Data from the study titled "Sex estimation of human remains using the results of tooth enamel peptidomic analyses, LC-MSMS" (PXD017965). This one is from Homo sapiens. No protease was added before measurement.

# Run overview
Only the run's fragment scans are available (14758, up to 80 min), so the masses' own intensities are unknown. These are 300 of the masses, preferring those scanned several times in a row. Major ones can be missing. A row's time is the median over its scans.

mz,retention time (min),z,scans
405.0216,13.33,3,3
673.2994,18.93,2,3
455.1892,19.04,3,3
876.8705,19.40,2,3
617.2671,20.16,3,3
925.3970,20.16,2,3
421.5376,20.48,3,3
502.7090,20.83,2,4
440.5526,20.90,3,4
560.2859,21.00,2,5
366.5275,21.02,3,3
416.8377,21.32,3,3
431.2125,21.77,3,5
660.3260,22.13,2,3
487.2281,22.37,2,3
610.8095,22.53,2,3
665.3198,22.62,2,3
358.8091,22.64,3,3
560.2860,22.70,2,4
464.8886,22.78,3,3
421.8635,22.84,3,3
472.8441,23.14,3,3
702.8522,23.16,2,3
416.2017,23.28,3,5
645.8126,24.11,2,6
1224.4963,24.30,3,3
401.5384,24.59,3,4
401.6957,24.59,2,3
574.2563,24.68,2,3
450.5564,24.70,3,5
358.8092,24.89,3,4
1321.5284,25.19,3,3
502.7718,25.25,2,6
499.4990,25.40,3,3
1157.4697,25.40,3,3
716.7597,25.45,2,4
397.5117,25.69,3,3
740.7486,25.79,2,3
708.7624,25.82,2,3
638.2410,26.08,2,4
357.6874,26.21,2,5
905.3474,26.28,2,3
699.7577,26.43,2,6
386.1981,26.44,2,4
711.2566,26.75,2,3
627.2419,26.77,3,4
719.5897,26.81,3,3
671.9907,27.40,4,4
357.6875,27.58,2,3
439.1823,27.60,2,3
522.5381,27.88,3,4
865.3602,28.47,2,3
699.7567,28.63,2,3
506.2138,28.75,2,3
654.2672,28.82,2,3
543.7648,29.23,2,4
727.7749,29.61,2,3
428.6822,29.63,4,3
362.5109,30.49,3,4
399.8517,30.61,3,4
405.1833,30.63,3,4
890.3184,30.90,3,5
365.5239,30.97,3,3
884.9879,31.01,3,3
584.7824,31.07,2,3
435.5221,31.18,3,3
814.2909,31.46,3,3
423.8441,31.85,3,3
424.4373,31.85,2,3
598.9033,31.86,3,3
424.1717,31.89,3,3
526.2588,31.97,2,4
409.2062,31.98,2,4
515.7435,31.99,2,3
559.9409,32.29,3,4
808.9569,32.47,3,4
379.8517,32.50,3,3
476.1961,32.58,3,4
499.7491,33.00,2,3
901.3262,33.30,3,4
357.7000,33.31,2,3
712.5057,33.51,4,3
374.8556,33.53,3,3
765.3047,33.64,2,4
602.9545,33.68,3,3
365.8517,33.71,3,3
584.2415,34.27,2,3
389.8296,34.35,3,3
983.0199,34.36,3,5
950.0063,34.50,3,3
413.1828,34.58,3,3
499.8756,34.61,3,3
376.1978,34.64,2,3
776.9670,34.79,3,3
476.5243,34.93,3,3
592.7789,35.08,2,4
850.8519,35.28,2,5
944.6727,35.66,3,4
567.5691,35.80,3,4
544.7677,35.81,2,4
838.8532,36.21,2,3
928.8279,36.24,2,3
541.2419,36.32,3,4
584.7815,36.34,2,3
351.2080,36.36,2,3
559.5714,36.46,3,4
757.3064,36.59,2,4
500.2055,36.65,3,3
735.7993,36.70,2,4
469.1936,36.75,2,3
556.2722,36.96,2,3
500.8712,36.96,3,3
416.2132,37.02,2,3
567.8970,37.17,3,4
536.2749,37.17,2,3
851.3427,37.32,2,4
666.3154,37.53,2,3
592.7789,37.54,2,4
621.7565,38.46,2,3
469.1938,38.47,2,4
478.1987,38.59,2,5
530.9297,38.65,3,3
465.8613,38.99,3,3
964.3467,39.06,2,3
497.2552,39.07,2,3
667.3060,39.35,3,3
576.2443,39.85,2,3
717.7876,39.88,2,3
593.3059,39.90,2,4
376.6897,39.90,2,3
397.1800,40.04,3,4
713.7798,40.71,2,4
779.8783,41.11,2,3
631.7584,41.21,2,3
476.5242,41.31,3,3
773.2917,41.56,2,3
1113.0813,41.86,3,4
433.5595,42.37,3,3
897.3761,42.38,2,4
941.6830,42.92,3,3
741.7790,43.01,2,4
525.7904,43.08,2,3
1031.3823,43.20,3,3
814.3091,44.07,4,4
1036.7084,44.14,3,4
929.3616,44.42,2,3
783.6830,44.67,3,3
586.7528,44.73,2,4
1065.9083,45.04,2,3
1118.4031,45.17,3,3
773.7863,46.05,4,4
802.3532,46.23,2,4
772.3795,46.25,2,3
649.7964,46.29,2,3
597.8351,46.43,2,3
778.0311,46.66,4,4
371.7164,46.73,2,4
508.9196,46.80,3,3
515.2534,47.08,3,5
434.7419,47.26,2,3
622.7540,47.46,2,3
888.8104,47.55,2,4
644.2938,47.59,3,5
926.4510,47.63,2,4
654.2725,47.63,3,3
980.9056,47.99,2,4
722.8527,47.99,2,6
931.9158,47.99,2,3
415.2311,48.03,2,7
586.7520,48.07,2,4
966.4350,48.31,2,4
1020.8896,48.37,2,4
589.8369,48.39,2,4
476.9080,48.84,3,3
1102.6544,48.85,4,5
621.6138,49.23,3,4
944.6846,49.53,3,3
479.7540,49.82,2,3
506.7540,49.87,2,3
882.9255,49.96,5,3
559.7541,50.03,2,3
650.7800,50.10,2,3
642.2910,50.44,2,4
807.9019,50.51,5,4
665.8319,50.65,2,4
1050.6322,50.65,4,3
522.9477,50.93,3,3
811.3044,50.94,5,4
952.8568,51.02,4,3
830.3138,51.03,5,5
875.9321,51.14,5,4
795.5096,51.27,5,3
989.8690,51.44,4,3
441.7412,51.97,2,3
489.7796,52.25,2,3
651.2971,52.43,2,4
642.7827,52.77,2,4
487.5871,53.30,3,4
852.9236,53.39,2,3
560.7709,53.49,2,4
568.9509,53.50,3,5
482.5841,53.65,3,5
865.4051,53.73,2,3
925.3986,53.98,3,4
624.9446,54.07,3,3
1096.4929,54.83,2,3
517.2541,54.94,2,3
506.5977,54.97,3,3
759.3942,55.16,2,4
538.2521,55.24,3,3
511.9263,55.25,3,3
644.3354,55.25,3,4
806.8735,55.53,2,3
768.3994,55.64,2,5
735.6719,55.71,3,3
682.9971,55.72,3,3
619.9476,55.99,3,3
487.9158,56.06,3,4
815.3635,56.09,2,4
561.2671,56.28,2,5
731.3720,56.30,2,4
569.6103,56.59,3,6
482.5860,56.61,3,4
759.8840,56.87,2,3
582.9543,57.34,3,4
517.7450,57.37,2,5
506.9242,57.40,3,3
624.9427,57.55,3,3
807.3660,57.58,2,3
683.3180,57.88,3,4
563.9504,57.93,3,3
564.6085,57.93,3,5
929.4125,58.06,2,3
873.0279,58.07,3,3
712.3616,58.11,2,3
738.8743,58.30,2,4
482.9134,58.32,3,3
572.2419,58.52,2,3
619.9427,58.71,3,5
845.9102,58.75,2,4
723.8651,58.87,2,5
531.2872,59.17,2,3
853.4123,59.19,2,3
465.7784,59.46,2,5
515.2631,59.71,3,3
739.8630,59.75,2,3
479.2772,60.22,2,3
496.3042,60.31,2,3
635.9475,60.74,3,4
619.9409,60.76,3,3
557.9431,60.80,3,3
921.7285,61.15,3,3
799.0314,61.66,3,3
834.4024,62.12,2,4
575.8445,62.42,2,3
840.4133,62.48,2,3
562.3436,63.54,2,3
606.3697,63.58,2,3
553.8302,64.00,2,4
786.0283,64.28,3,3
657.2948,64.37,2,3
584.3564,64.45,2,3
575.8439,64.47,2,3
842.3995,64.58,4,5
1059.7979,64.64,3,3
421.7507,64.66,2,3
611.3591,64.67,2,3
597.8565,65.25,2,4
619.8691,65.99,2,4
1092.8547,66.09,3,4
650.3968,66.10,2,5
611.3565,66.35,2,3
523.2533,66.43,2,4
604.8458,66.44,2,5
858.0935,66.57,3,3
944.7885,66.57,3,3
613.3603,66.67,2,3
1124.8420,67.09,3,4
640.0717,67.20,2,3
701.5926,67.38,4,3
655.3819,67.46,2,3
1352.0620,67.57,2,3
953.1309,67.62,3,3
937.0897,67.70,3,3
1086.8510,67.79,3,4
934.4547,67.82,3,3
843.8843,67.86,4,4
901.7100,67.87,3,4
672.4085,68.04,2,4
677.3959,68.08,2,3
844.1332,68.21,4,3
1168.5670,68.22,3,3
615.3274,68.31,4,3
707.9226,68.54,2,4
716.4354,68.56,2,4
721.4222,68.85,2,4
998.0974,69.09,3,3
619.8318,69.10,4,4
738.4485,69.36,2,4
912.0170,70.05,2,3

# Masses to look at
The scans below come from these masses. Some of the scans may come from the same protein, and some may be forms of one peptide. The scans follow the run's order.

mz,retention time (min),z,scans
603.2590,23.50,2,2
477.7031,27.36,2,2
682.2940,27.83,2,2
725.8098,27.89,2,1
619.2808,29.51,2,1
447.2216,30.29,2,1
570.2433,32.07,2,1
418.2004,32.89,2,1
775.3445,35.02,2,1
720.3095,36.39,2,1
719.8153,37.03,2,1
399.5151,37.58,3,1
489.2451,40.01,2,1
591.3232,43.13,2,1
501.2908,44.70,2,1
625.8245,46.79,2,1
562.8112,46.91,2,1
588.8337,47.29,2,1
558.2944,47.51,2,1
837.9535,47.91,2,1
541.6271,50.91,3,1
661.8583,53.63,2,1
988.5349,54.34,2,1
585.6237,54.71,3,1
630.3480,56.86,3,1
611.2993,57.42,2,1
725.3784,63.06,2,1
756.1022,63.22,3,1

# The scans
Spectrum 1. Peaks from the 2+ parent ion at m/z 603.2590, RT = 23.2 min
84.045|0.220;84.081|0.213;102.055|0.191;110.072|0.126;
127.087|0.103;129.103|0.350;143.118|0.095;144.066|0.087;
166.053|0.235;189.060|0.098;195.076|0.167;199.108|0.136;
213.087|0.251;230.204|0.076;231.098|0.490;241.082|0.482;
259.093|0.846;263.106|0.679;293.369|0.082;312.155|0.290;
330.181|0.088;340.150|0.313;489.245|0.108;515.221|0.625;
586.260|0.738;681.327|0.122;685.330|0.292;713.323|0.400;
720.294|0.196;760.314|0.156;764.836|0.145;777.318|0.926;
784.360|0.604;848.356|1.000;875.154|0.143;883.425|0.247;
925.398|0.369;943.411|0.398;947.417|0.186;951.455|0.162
Leading candidate: EEVAGGREDPM(ox)
Reliability: very strong, 99%
Source protein: Ameloblastin (AMBN, Q9NP70)
Marked peaks:
848.356,y8+
777.318,y7+
259.093,b2+
263.106,y2+
784.360,y8-CH4SO+
231.098,a2+
241.082,b2-H2O+
713.323,y7-CH4SO+
943.411,b9+
925.398,b9-H2O+
340.150,b3-H2O+
213.087,int(DP)
883.425,y9-CH4SO+
166.053,y1+
84.045,Imm-E-H2O
720.294,y6+
102.055,a1+
947.417,y9+
199.108,y2-CH4SO+
681.327,b7-H2O+

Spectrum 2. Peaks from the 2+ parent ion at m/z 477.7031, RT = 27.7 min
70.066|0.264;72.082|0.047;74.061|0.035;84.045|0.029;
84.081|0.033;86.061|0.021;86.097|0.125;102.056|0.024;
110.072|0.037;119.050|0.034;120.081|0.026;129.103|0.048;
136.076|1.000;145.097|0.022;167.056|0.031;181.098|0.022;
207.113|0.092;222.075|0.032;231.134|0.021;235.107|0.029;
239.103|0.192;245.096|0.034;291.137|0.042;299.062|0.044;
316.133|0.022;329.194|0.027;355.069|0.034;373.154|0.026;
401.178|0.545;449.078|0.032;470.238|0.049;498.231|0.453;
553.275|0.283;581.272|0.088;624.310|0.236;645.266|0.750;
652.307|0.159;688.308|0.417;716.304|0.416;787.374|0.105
Leading candidate: REDPM(ox)AYG
Reliability: strong, 95%
Source protein: Ameloblastin (AMBN, Q9NP70)
Marked peaks:
136.076,Imm-Y
645.266,b5+
401.178,b3+
498.231,b4+
688.308,a6+
716.304,b6+
70.066,Imm-P
239.103,y2+
652.307,b6-CH4SO+
207.113,int(AY-CO)
581.272,b5-CH4SO+
470.238,a4+
245.096,int(PM(ox))
235.107,int(AY)
84.045,Imm-E-H2O
102.056,Imm-E
316.133,int(PM(ox)A)

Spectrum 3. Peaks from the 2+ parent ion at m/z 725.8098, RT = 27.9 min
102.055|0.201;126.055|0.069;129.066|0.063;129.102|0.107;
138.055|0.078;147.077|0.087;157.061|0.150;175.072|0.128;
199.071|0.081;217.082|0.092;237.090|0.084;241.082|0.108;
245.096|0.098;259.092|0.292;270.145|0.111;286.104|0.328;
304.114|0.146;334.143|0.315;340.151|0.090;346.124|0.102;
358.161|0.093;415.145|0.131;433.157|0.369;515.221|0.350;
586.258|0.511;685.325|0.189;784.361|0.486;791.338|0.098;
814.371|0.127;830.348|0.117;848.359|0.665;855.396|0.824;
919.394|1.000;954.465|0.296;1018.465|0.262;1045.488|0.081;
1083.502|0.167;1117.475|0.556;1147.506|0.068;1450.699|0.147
Leading candidate: SSEEVAGGREDPM(ox)A
Reliability: very strong, 99%
Source protein: Ameloblastin (AMBN, Q9NP70)
Marked peaks:
919.394,y9+
855.396,b9-H2O+
848.359,y8+
1117.475,b11+
784.361,y8-CH4SO+
433.157,b4+
286.104,b3-H2O+
334.143,y3+
954.465,y10-CH4SO+
259.092,int(EE)
1018.465,y10+
102.055,Imm-E
1083.502,y11-CH4SO+
157.061,b2-H2O+
304.114,b3+
415.145,b4-H2O+
175.072,b2+
830.348,y8-H2O+
270.145,y3-CH4SO+
241.082,int(EE-H2O)
346.124,int(SEE)
791.338,y7+
245.096,int(PM(ox))
358.161,int(EEV)
217.082,int(SE)
340.151,int(EEV-H2O)
147.077,a2+
237.090,y2+
199.071,int(SE-H2O)
1147.506,y11+
129.066,int(AG)

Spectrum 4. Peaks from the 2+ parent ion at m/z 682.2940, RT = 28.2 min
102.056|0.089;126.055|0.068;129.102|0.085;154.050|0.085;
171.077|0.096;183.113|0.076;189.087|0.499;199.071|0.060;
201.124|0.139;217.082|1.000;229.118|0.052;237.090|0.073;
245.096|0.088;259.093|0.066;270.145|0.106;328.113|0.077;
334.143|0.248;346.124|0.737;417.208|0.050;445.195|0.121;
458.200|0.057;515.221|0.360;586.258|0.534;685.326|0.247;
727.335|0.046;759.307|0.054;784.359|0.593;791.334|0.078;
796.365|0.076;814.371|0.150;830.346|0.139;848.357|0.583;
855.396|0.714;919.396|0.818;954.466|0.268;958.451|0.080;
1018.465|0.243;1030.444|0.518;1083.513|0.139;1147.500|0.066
Against scan 3, the neutral mass is about 87.03 Da lighter. Shared peaks include that scan's y2+, y3+, y7+, y8+, y9+, y10+ and y11+. Moved by the same mass: that scan's b3+ to 217.082 (b2+ here), b4+ to 346.124 (b3+ here), b11+ to 1030.444 (b10+ here).
Leading candidate: SEEVAGGREDPM(ox)A
Reliability: very strong, 99%
Source protein: Ameloblastin (AMBN, Q9NP70)
Marked peaks:
217.082,b2+
919.396,y9+
346.124,b3+
855.396,y9-CH4SO+
784.359,y8-CH4SO+
848.357,y8+
1030.444,b10+
189.087,a2+
954.466,y10-CH4SO+
334.143,y3+
1018.465,y10+
1083.513,y11-CH4SO+
201.124,int(EV-CO)
830.346,y8-H2O+
445.195,b4+
270.145,y3-CH4SO+
102.056,Imm-E
245.096,int(PM(ox))
791.334,y7+
328.113,b3-H2O+
237.090,y2+
1147.500,y11+
259.093,int(EE)
199.071,b2-H2O+
458.200,int(GRED)
229.118,int(EV)
727.335,y7-CH4SO+

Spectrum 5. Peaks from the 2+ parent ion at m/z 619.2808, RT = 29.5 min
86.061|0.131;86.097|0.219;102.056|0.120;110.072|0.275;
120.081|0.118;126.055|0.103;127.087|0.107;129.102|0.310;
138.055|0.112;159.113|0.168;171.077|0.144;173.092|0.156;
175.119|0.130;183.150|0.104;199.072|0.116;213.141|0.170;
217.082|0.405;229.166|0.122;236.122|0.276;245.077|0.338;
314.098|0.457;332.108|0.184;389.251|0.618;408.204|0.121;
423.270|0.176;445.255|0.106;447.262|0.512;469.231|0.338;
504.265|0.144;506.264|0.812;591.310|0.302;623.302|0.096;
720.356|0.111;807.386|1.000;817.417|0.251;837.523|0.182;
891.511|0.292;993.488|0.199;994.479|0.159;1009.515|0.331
Leading candidate: DESVSESDTIR
Reliability: very strong, 99%
Source protein: Kallikrein-4 (KLK4, Q9Y5K2)
Marked peaks:
807.386,y7+
389.251,y3+
314.098,b3-H2O+
217.082,a2+
245.077,b2+
591.310,y5+
86.097,Imm-L/I
993.488,y9+
332.108,b3+
175.119,y1+
102.056,Imm-E
720.356,y6+

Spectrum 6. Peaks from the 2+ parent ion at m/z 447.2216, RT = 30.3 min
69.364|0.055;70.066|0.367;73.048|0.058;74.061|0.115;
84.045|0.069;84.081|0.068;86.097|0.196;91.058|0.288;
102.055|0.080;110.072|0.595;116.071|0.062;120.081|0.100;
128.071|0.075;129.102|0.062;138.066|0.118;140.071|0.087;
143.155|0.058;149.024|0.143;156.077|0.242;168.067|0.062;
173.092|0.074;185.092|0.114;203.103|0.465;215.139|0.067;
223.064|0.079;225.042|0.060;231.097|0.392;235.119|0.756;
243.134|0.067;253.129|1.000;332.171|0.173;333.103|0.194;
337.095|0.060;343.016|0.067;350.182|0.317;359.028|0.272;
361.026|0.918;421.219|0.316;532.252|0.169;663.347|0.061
Leading candidate: TELEPAPH
Reliability: strong, 95%
Source protein: Ameloblastin (AMBN, Q9NP70)
Marked peaks:
253.129,y2+
235.119,y2-H2O+
110.072,Imm-H
203.103,a2+
231.097,b2+
70.066,Imm-P
421.219,y4+
156.077,y1+
86.097,Imm-L/I
532.252,y5-H2O+
138.066,y1-H2O+
74.061,a1+
102.055,Imm-E
84.045,Imm-E-H2O
215.139,int(EL-CO)
243.134,int(EL)
663.347,y6+

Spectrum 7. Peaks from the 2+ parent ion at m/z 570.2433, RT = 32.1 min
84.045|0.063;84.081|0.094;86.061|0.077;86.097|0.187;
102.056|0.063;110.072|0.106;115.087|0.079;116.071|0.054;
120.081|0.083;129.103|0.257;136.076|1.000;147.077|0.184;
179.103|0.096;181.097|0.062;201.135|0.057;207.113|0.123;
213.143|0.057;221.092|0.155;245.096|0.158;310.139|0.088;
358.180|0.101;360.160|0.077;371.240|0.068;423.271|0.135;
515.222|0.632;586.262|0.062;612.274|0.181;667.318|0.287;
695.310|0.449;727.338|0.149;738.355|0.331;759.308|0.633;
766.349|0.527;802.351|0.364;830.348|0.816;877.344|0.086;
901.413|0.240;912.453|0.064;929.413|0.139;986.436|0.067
Leading candidate: GGREDPM(ox)AYGA
Reliability: very strong, 99%
Source protein: Ameloblastin (AMBN, Q9NP70)
Marked peaks:
136.076,Imm-Y
830.348,b8+
759.308,b7+
515.222,b5+
766.349,b8-CH4SO+
695.310,b7-CH4SO+
802.351,a8+
147.077,y2+
612.274,b6+
245.096,int(PM(ox))
221.092,int(YG)
929.413,b9-CH4SO+
310.139,y3+
986.436,b10-CH4SO+
84.045,Imm-E-H2O
102.056,Imm-E

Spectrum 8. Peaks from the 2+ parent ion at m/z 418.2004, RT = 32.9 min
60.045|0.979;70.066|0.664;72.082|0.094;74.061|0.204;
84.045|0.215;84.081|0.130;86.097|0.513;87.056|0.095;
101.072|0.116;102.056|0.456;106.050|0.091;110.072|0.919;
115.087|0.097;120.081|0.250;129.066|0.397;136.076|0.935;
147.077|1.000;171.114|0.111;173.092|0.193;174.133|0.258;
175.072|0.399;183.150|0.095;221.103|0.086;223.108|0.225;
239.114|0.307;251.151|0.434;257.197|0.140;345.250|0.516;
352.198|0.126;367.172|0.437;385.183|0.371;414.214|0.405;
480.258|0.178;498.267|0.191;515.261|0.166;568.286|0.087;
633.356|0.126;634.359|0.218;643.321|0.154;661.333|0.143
Leading candidate: SSYLHTAG
Reliability: very strong, 98%
Source protein: Collagen alpha-1(XVII) chain (COL17A1, Q9UMD9)
Marked peaks:
147.077,y2+
60.045,a1+
136.076,Imm-Y
110.072,Imm-H
86.097,Imm-L/I
367.172,y4-H2O+
251.151,int(LH)
414.214,int(YLH)
175.072,b2+
129.066,y2-H2O+
385.183,y4+
239.114,int(HT)
74.061,Imm-T
173.092,int(TA)
498.267,y5+
480.258,y5-H2O+
515.261,int(YLHT)
643.321,y6-H2O+
661.333,y6+
352.198,int(LHT)
221.103,int(HT-H2O)

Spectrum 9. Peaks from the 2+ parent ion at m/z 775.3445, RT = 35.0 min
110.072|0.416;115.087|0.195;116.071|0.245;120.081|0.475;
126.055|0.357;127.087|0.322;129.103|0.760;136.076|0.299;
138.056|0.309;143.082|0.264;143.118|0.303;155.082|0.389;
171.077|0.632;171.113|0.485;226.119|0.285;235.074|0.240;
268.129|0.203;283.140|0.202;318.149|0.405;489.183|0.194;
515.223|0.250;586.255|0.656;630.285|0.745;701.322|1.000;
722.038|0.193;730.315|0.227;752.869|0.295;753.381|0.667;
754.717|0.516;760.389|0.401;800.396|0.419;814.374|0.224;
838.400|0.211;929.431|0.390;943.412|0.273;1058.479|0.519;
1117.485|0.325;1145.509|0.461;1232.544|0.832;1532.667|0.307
Leading candidate: GIM(ox)SSEEVAGGREDP
Reliability: very strong, 99%
Source protein: Ameloblastin (AMBN, Q9NP70)
Marked peaks:
701.322,y7+
1232.544,y12+
630.285,y6+
1058.479,y10+
171.113,b2+
1145.509,y11+
800.396,y8+
318.149,b3+
929.431,y9+
143.118,a2+
116.071,y1+

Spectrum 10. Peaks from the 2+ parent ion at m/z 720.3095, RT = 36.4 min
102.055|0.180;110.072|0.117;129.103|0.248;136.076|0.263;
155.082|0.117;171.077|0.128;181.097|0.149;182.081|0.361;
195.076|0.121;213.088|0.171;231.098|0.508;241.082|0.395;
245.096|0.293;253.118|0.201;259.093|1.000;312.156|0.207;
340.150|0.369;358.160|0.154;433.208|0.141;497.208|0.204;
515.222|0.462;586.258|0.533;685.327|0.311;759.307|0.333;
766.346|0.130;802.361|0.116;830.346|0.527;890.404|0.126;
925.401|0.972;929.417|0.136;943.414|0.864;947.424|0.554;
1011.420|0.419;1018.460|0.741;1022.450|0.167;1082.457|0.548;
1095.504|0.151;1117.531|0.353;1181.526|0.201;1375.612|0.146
Compared with scan 1, the neutral mass is about 234.10 Da heavier. The peaks in common include scan 1's b2+ and b9+. Shifted by that mass: that scan's y2+ to 497.208 (y4+ here), y7+ to 1011.420 (y9+ here), y8+ to 1082.457 (y10+ here), y9+ to 1181.526 (y11+ here).
Leading candidate: EEVAGGREDPM(ox)AY
Reliability: very strong, 99%
Source protein: Ameloblastin (AMBN, Q9NP70)
Marked peaks:
259.093,b2+
925.401,b9-H2O+
943.414,b9+
1018.460,y10-CH4SO+
947.424,y9-CH4SO+
1082.457,y10+
231.098,a2+
1011.420,y9+
241.082,b2-H2O+
340.150,b3-H2O+
182.081,y1+
1117.531,y11-CH4SO+
245.096,int(PM(ox))
136.076,Imm-Y
497.208,y4+
1181.526,y11+
253.118,y2+
102.055,a1+
213.088,int(DP)
1022.450,b10-H2O+
358.160,b3+
433.208,y4-CH4SO+
890.404,y8-CH4SO+

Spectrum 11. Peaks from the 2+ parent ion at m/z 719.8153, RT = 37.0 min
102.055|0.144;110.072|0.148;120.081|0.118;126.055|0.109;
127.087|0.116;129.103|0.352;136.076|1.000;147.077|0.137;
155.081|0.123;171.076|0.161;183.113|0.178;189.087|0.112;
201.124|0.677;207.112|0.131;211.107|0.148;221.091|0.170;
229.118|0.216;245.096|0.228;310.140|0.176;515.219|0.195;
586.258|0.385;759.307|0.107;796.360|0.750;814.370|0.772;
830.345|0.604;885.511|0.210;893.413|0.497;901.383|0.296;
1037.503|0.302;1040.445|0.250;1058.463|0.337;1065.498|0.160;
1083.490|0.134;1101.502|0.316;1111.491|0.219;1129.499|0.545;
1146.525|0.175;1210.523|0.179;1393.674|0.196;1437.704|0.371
Against scan 7, this peptide measures about 299.14 Da heavier. Shared peaks include that scan's y2+ and y3+. Shifted by that mass: that scan's b5+ to 814.370 (b8+ here), b7+ to 1058.463 (b10+ here), b8+ to 1129.499 (b11+ here).
Leading candidate: EVAGGREDPM(ox)AYGA
Reliability: strong, 90%
Source protein: Ameloblastin (AMBN, Q9NP70)
Marked peaks:
136.076,Imm-Y
814.370,b8+
796.360,b8-H2O+
201.124,a2+
1129.499,b11+
893.413,b9-H2O+
1058.463,b10+
1101.502,a11+
1040.445,b10-H2O+
245.096,int(PM(ox))
1111.491,b11-H2O+
229.118,b2+
1210.523,y12+
310.140,y3+
1146.525,y12-CH4SO+
221.091,int(YG)
1065.498,b11-CH4SO+
211.107,b2-H2O+
102.055,a1+
147.077,y2+

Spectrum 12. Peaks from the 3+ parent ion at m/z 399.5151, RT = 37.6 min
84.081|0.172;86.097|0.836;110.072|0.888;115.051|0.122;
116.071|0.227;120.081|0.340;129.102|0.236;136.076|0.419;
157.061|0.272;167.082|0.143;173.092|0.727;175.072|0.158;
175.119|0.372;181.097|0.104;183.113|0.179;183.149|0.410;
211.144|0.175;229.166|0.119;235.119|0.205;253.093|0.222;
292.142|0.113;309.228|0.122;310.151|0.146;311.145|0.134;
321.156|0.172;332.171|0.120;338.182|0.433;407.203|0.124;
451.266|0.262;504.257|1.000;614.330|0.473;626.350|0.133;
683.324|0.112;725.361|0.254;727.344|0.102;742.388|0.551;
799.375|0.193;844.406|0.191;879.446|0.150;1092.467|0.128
Leading candidate: SDDHQYIYR
Reliability: very strong, 99%
Source protein: Dentin matrix acidic phosphoprotein 1 (DMP1, Q13316)
Marked peaks:
110.072,Imm-H
86.097,Imm-L/I
742.388,y5+
614.330,y4+
338.182,y2+
136.076,Imm-Y
175.119,y1+
451.266,y3+
725.361,y5-NH3+
253.093,int(DH)
321.156,y2-NH3+
175.072,a2+
879.446,y6+
1092.467,y8-NH3+

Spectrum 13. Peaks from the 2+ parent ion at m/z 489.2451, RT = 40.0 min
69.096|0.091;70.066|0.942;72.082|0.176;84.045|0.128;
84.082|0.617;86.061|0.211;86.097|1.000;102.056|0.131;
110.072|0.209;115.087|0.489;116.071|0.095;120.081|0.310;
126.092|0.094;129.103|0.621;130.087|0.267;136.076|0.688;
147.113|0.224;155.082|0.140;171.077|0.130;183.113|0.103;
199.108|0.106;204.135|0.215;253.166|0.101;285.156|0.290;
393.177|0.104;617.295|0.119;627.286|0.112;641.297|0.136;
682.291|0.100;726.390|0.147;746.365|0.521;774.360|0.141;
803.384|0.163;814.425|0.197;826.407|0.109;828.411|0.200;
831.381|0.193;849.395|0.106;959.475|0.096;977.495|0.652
Leading candidate: YSRYGFGK
Reliability: very strong, 98%
Source protein: Ameloblastin (AMBN, Q9NP70)
Marked peaks:
136.076,Imm-Y
129.103,y1-H2O+
84.082,Imm-K-NH3
746.365,a6+
120.081,Imm-F
130.087,y1-NH3+
147.113,y1+
204.135,y2+
814.425,y7+
831.381,b7+
803.384,a7+
774.360,b6+
627.286,b5+

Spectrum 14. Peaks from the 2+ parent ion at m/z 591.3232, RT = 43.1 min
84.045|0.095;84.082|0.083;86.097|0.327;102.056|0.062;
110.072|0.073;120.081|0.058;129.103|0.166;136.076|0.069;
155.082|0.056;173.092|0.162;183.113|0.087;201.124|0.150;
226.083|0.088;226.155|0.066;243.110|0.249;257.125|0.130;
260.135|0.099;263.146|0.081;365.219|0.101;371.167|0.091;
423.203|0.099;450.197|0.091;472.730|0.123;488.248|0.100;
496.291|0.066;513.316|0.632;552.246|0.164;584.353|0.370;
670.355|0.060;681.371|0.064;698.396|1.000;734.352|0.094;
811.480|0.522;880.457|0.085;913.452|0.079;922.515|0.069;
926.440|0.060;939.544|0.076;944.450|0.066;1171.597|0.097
Leading candidate: GANQLNAPARLG
Reliability: strong, 90%
Source protein: Ameloblastin (AMBN, Q9NP70)
Marked peaks:
698.396,y7+
513.316,y5+
811.480,y8+
584.353,y6+
86.097,Imm-L/I
243.110,b3+
84.045,Imm-Q-NH3
371.167,b4+
226.083,b3-NH3+
939.544,y9+
922.515,y9-NH3+
496.291,y5-NH3+
681.371,y7-NH3+

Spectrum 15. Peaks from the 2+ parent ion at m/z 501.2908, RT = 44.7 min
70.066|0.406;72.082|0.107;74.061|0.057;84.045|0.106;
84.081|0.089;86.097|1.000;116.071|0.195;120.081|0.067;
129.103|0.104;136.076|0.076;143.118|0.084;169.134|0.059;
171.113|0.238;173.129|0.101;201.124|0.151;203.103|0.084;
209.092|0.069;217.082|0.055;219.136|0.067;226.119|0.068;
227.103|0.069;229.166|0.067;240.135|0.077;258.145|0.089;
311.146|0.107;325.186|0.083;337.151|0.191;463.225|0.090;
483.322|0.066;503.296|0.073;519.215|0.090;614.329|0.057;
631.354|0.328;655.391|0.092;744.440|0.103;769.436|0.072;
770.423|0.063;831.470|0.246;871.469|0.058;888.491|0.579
Leading candidate: LGSLQRLNT
Reliability: very strong, 99%
Source protein: Ameloblastin (AMBN, Q9NP70)
Marked peaks:
86.097,Imm-L/I
888.491,y8+
631.354,y5+
831.470,y7+
171.113,b2+
201.124,int(SL)
84.045,Imm-Q-NH3
744.440,y6+
173.129,int(SL-CO)
655.391,b6+
258.145,b3+
143.118,a2+
240.135,b3-H2O+
503.296,y4+
871.469,y8-NH3+
614.329,y5-NH3+
74.061,Imm-T
217.082,y2-NH3+

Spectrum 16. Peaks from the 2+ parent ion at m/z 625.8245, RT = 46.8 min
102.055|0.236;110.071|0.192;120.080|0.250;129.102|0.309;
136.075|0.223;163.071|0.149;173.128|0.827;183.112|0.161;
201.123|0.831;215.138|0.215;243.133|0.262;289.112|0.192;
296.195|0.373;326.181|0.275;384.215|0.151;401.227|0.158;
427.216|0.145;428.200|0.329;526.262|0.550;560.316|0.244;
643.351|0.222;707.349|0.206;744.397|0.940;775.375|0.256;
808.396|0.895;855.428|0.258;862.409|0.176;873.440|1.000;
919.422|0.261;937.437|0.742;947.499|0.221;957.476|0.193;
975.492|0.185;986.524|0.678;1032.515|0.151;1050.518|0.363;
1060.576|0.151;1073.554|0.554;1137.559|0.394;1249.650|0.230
Leading candidate: LSLETM(ox)RQLGS
Reliability: very strong, 99%
Source protein: Ameloblastin (AMBN, Q9NP70)
Marked peaks:
873.440,y8-CH4SO+
744.397,y7-CH4SO+
808.396,y7+
201.123,b2+
173.128,a2+
937.437,y8+
986.524,y9-CH4SO+
1073.554,y10-CH4SO+
1137.559,y10+
296.195,b3-H2O+
1050.518,y9+
243.133,int(LE)
919.422,y8-H2O+
560.316,y5+
102.055,Imm-E
643.351,y6-CH4SO+
947.499,a8+
215.138,int(LE-CO)
707.349,y6+
957.476,b8-H2O+
975.492,b8+
183.112,b2-H2O+
1032.515,y9-H2O+
163.071,y2+

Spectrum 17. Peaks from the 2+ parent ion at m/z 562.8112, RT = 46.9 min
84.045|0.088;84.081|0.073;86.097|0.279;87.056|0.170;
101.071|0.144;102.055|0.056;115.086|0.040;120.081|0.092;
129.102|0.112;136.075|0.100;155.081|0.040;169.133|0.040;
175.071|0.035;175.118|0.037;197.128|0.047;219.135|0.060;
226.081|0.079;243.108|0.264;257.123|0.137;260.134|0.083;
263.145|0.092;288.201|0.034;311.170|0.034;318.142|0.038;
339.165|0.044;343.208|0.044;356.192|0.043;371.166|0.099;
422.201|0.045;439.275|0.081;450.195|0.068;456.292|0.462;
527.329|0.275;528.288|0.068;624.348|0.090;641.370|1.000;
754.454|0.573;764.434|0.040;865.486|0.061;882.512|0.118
Against scan 14, this peptide measures about 57.02 Da lighter. Shared peaks include scan 14's b3+ and b4+. Moved by the same mass: that scan's y5+ to 456.292 (y4+ here), y6+ to 527.329 (y5+ here), y7+ to 641.370 (y6+ here), y8+ to 754.454 (y7+ here), y9+ to 882.512 (y8+ here).
Leading candidate: GANQLNAPARL
Reliability: very strong, 99%
Source protein: Ameloblastin (AMBN, Q9NP70)
Marked peaks:
641.370,y6+
754.454,y7+
456.292,y4+
86.097,Imm-L/I
527.329,y5+
243.108,b3+
87.056,Imm-N
101.071,a2+
882.512,y8+
371.166,b4+
624.348,y6-NH3+
84.045,Imm-Q-NH3
226.081,b3-NH3+
865.486,y8-NH3+
356.192,int(NQL)
288.201,y2+

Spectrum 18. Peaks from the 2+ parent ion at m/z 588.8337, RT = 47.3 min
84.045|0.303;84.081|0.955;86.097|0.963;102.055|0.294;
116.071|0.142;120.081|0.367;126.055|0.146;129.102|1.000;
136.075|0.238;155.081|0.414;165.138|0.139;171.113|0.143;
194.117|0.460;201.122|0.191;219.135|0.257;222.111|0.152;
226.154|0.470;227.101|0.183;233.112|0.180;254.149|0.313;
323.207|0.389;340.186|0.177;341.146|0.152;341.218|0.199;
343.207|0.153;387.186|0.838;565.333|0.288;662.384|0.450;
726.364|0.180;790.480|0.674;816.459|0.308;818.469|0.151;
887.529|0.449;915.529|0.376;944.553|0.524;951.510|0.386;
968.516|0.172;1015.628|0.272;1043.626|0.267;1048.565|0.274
Leading candidate: KPPKPELPGVD
Reliability: very strong, 99%
Source protein: Ameloblastin (AMBN, Q9NP70)
Marked peaks:
86.097,Imm-L/I
84.081,Imm-K-NH3
387.186,y4+
790.480,b7+
944.553,b9+
226.154,b2+
662.384,int(PPKPEL)
887.529,b8+
323.207,b3+
951.510,y9+
254.149,int(PGV)
84.045,Imm-E-H2O
102.055,Imm-E
565.333,int(PKPEL)
1048.565,y10+
1015.628,a10+
1043.626,b10+
726.364,y7+
233.112,y2+
340.186,int(PEL)

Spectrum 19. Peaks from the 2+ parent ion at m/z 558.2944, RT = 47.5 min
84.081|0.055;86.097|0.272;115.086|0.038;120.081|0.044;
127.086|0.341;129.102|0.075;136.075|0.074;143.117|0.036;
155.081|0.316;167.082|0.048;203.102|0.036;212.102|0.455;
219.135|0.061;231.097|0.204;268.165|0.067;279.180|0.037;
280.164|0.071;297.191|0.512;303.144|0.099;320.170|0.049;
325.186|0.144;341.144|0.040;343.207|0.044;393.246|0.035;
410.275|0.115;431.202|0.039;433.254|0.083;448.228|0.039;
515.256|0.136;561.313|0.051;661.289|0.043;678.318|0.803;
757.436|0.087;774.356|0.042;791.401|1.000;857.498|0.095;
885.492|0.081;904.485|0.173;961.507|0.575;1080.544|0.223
Leading candidate: no confident match

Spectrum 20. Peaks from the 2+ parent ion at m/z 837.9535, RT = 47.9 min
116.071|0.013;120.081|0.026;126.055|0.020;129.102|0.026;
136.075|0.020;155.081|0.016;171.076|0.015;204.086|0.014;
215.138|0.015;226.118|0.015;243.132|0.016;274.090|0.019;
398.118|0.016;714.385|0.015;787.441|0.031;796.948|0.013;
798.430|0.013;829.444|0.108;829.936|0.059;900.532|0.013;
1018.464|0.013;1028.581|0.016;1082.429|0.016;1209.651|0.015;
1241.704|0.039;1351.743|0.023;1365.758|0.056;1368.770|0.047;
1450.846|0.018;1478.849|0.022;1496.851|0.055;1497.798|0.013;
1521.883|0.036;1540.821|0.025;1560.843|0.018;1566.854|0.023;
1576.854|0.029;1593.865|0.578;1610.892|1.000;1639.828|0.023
Leading candidate: LETM(ox)RQLGSLQRLN
Reliability: strong, 90%
Source protein: Ameloblastin (AMBN, Q9NP70)
Marked peaks:
829.444,parent-NH3++
1365.758,b12-CH4SO+
1368.770,y12-CH4SO+
787.441,y7+
1478.849,b13-CH4SO+
243.132,b2+
1028.581,y9+
1209.651,b11-CH4SO+
215.138,a2+
900.532,y8+

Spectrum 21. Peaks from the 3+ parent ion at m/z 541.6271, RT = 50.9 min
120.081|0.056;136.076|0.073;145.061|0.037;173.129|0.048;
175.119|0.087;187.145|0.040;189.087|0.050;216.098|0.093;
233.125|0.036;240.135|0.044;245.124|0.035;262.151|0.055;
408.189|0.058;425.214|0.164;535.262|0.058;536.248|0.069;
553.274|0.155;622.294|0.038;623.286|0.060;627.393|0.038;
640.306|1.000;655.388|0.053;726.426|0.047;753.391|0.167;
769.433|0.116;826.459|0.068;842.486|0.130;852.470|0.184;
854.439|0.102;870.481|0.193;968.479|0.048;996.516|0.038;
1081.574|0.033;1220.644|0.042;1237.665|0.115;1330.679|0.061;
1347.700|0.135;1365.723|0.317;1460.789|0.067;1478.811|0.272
Leading candidate: GSLQRLNTLSQYSR
Reliability: very strong, 99%
Source protein: Ameloblastin (AMBN, Q9NP70)
Marked peaks:
640.306,y5+
1365.723,y11+
1478.811,y12+
870.481,b8+
852.470,b8-H2O+
753.391,y6+
425.214,y3+
553.274,y4+
842.486,a8+
769.433,b7+
1237.665,y10+
854.439,y7+
216.098,int(NT)
175.119,y1+
136.076,Imm-Y
536.248,y4-NH3+
1460.789,y12-H2O+
623.286,y5-NH3+
408.189,y3-NH3+
535.262,y4-H2O+
262.151,y2+
655.388,b6+
968.479,y8+
240.135,b3-H2O+
1220.644,y10-NH3+
622.294,y5-H2O+
627.393,a6+
145.061,b2+
245.124,y2-NH3+
1081.574,y9+

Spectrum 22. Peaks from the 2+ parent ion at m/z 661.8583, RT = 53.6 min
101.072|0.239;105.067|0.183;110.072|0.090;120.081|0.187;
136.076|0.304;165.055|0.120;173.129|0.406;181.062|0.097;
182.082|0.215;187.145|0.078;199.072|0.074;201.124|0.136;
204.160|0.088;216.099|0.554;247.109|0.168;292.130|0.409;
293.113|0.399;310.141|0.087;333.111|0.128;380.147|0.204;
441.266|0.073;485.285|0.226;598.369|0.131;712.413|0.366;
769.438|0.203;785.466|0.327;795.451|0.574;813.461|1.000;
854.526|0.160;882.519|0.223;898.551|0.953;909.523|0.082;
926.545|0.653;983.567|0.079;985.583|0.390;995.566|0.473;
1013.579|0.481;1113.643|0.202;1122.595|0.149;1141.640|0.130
Leading candidate: SLQRLNTLSQY
Reliability: very strong, 99%
Source protein: Ameloblastin (AMBN, Q9NP70)
Marked peaks:
813.461,b7+
898.551,a8+
926.545,b8+
795.451,b7-H2O+
216.099,int(NT)
1013.579,b9+
995.566,b9-H2O+
292.130,y2-H2O+
173.129,a2+
293.113,y2-NH3+
985.583,a9+
712.413,b6+
785.466,a7+
136.076,Imm-Y
101.072,Imm-Q
485.285,b4+
182.082,y1+
380.147,y3-NH3+
1113.643,a10+
1122.595,y9+
201.124,b2+
598.369,b5+
1141.640,b10+
310.141,y2+
909.523,b8-NH3+

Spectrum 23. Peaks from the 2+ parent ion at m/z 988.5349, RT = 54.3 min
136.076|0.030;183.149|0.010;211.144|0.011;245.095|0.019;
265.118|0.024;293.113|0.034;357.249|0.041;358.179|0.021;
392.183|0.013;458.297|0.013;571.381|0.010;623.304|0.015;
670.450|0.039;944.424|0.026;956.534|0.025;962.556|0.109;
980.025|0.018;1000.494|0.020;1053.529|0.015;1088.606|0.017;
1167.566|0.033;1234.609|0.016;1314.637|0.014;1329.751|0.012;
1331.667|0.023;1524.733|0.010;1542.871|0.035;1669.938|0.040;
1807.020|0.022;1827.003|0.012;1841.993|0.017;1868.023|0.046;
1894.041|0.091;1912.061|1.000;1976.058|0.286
Leading candidate: LETM(ox)RQLGSLQRLNTLS
Reliability: weak, 60%
Source protein: Ameloblastin (AMBN, Q9NP70), if the peptide is right
Marked peaks:
1976.058,parent+
1669.938,y15-CH4SO+
1542.871,b13+
956.534,parent-CH4SO++
1807.020,b16-CH4SO+
980.025,parent-NH3++
1088.606,y10+
1329.751,y12+

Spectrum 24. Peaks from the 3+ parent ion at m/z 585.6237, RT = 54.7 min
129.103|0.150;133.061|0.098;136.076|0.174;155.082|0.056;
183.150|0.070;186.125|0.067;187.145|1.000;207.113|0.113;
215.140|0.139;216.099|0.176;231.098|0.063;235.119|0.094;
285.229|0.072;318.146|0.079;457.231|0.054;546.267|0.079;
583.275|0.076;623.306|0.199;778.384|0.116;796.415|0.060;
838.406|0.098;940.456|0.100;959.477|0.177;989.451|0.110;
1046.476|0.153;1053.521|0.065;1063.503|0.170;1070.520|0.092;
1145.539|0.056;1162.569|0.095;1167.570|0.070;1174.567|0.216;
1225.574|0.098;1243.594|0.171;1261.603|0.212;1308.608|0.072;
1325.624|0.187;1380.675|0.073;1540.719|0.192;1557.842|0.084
Leading candidate: TLSQYSRYGFGKSFN
Reliability: strong, 90%
Source protein: Ameloblastin (AMBN, Q9NP70)
Marked peaks:
187.145,a2+
1540.719,y13+
1325.624,y11+
216.099,int(SQ)
136.076,Imm-Y
215.140,b2+
133.061,y1+
1162.569,y10+
1308.608,y11-NH3+
186.125,int(GK)
1145.539,y10-NH3+

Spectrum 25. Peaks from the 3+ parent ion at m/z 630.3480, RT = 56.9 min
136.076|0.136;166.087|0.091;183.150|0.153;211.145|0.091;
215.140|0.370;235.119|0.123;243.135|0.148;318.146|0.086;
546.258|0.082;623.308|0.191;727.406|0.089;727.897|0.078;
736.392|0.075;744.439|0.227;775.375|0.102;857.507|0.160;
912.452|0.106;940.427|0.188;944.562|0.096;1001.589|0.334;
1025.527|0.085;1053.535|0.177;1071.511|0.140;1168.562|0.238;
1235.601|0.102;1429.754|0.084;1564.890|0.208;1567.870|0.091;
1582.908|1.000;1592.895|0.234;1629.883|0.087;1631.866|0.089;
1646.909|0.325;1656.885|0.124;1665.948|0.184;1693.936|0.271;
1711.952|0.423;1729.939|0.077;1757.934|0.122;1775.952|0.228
Leading candidate: LETM(ox)RQLGSLQRLNTL
Reliability: very strong, 99%
Source protein: Ameloblastin (AMBN, Q9NP70)
Marked peaks:
1582.908,y14-CH4SO+
1711.952,y15-CH4SO+
215.140,a2+
1001.589,y9+
1646.909,y14+
1693.936,b15-CH4SO+
1592.895,b14-CH4SO+
1775.952,y15+
744.439,y6+
857.507,y7+
243.135,b2+
1656.885,b14+
1757.934,b15+
775.375,b6+
944.562,y8+
727.406,y6-NH3+
1629.883,y14-NH3+
1429.754,b12+
1729.939,a15+

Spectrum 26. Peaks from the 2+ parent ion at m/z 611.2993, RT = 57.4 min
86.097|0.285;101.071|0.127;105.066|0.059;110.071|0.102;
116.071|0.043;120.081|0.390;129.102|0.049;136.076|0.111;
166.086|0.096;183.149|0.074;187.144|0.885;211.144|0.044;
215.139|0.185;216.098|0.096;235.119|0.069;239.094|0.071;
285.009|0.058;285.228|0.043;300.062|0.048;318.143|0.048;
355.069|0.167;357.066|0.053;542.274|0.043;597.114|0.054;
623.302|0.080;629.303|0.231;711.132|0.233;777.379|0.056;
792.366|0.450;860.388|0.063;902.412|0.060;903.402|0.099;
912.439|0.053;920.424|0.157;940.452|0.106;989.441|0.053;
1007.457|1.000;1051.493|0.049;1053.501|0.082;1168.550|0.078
Against scan 24, the neutral mass is about 533.27 Da lighter. The peaks in common include scan 24's b2+. Moved by the same mass: scan 24's y10+ to 629.303 (y5+ here), y11+ to 792.366 (y6+ here), y13+ to 1007.457 (y8+ here).
Leading candidate: TLSQYSRYGF
Reliability: very strong, 99%
Source protein: Ameloblastin (AMBN, Q9NP70)
Marked peaks:
1007.457,y8+
187.144,a2+
792.366,y6+
120.081,Imm-F
86.097,Imm-L/I
629.303,y5+
215.139,b2+
920.424,y7+
101.071,Imm-Q
136.076,Imm-Y
903.402,y7-NH3+
166.086,y1+
216.098,int(SQ)
902.412,y7-H2O+
989.441,y8-H2O+
542.274,y4+

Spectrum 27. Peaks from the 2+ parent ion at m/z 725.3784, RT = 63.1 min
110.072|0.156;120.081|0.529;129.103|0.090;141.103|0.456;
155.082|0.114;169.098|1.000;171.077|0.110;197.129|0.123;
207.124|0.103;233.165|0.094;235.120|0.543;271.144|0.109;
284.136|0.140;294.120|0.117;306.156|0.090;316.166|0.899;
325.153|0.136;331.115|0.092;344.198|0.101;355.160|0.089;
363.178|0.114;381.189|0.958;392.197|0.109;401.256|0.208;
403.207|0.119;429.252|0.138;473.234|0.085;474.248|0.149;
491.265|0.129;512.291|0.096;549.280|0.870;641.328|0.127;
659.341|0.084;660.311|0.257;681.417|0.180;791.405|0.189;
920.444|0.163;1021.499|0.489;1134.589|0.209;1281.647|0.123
Leading candidate: PAFLTELEPAPHAG
Reliability: strong, 90%
Source protein: Ameloblastin (AMBN, Q9NP70)
Marked peaks:
169.098,b2+
381.189,y4+
316.166,b3+
549.280,y6+
235.120,int(PH)
120.081,Imm-F
1021.499,y10+
141.103,a2+
660.311,y7-H2O+
1134.589,y11+
401.256,a4+
791.405,y8+
920.444,y9+
110.072,Imm-H
474.248,int(PAPHA)
284.136,y3+
429.252,b4+
641.328,y12++
1281.647,y12+
403.207,int(PAPH)
363.178,y4-H2O+
207.124,int(PH-CO)
512.291,b5-H2O+
306.156,int(APH)
659.341,b6+

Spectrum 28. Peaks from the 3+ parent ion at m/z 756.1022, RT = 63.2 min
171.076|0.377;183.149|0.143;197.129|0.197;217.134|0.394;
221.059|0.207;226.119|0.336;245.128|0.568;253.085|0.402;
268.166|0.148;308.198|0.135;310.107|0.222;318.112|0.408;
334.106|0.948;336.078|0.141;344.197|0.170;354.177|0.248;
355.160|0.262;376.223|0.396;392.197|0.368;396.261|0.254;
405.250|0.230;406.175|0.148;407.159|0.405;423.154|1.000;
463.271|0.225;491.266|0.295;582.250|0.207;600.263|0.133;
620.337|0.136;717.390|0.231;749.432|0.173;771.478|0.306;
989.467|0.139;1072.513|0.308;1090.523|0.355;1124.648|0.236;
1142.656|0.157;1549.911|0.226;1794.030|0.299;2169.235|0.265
Leading candidate: PPPLPSQPSLKPQQPGLKPFL
Reliability: strong, 90%
Source protein: Ameloblastin (AMBN, Q9NP70)
Marked peaks:
376.223,y3+
771.478,y7+
2169.235,y20+
1124.648,y10+
717.390,b7+
405.250,b4+
1549.911,y14+
1142.656,b11+

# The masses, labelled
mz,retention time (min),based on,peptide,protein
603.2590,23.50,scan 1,EEVAGGREDPM(ox),AMBN
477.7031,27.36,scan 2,REDPM(ox)AYG,AMBN
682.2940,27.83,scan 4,SEEVAGGREDPM(ox)A,AMBN
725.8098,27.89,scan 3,SSEEVAGGREDPM(ox)A,AMBN
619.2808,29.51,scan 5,DESVSESDTIR,KLK4
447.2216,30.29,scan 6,TELEPAPH,AMBN
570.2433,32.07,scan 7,GGREDPM(ox)AYGA,AMBN
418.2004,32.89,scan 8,SSYLHTAG,COL17A1
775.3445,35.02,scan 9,GIM(ox)SSEEVAGGREDP,AMBN
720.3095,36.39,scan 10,EEVAGGREDPM(ox)AY,AMBN
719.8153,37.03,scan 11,EVAGGREDPM(ox)AYGA,AMBN
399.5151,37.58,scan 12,SDDHQYIYR,DMP1
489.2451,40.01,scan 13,YSRYGFGK,AMBN
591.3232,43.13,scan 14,GANQLNAPARLG,AMBN
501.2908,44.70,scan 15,LGSLQRLNT,AMBN
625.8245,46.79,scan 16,LSLETM(ox)RQLGS,AMBN
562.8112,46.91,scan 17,GANQLNAPARL,AMBN
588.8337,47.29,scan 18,KPPKPELPGVD,AMBN
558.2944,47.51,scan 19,unlabelled,-
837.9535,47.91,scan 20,LETM(ox)RQLGSLQRLN,AMBN
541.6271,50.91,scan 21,GSLQRLNTLSQYSR,AMBN
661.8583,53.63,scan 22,SLQRLNTLSQY,AMBN
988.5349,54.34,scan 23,LETM(ox)RQLGSLQRLNTLS (uncertain),"AMBN, if the peptide is right"
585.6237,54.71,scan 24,TLSQYSRYGFGKSFN,AMBN
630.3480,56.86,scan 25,LETM(ox)RQLGSLQRLNTL,AMBN
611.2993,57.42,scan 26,TLSQYSRYGF,AMBN
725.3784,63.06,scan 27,PAFLTELEPAPHAG,AMBN
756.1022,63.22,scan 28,PPPLPSQPSLKPQQPGLKPFL,AMBN

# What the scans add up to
- Scans 1, 2, 3, 4, 6, 7, 9, 10, 11, 13, 14, 15, 16, 17, 18, 20, 21, 22, 24, 25, 26, 27 and 28: 23 peptides of Ameloblastin (AMBN, Q9NP70). These scans cover residues 42-72, 107-127, 172-182, 247-277 and 339-352 of its 447 residues. Scan 23 may belong here too.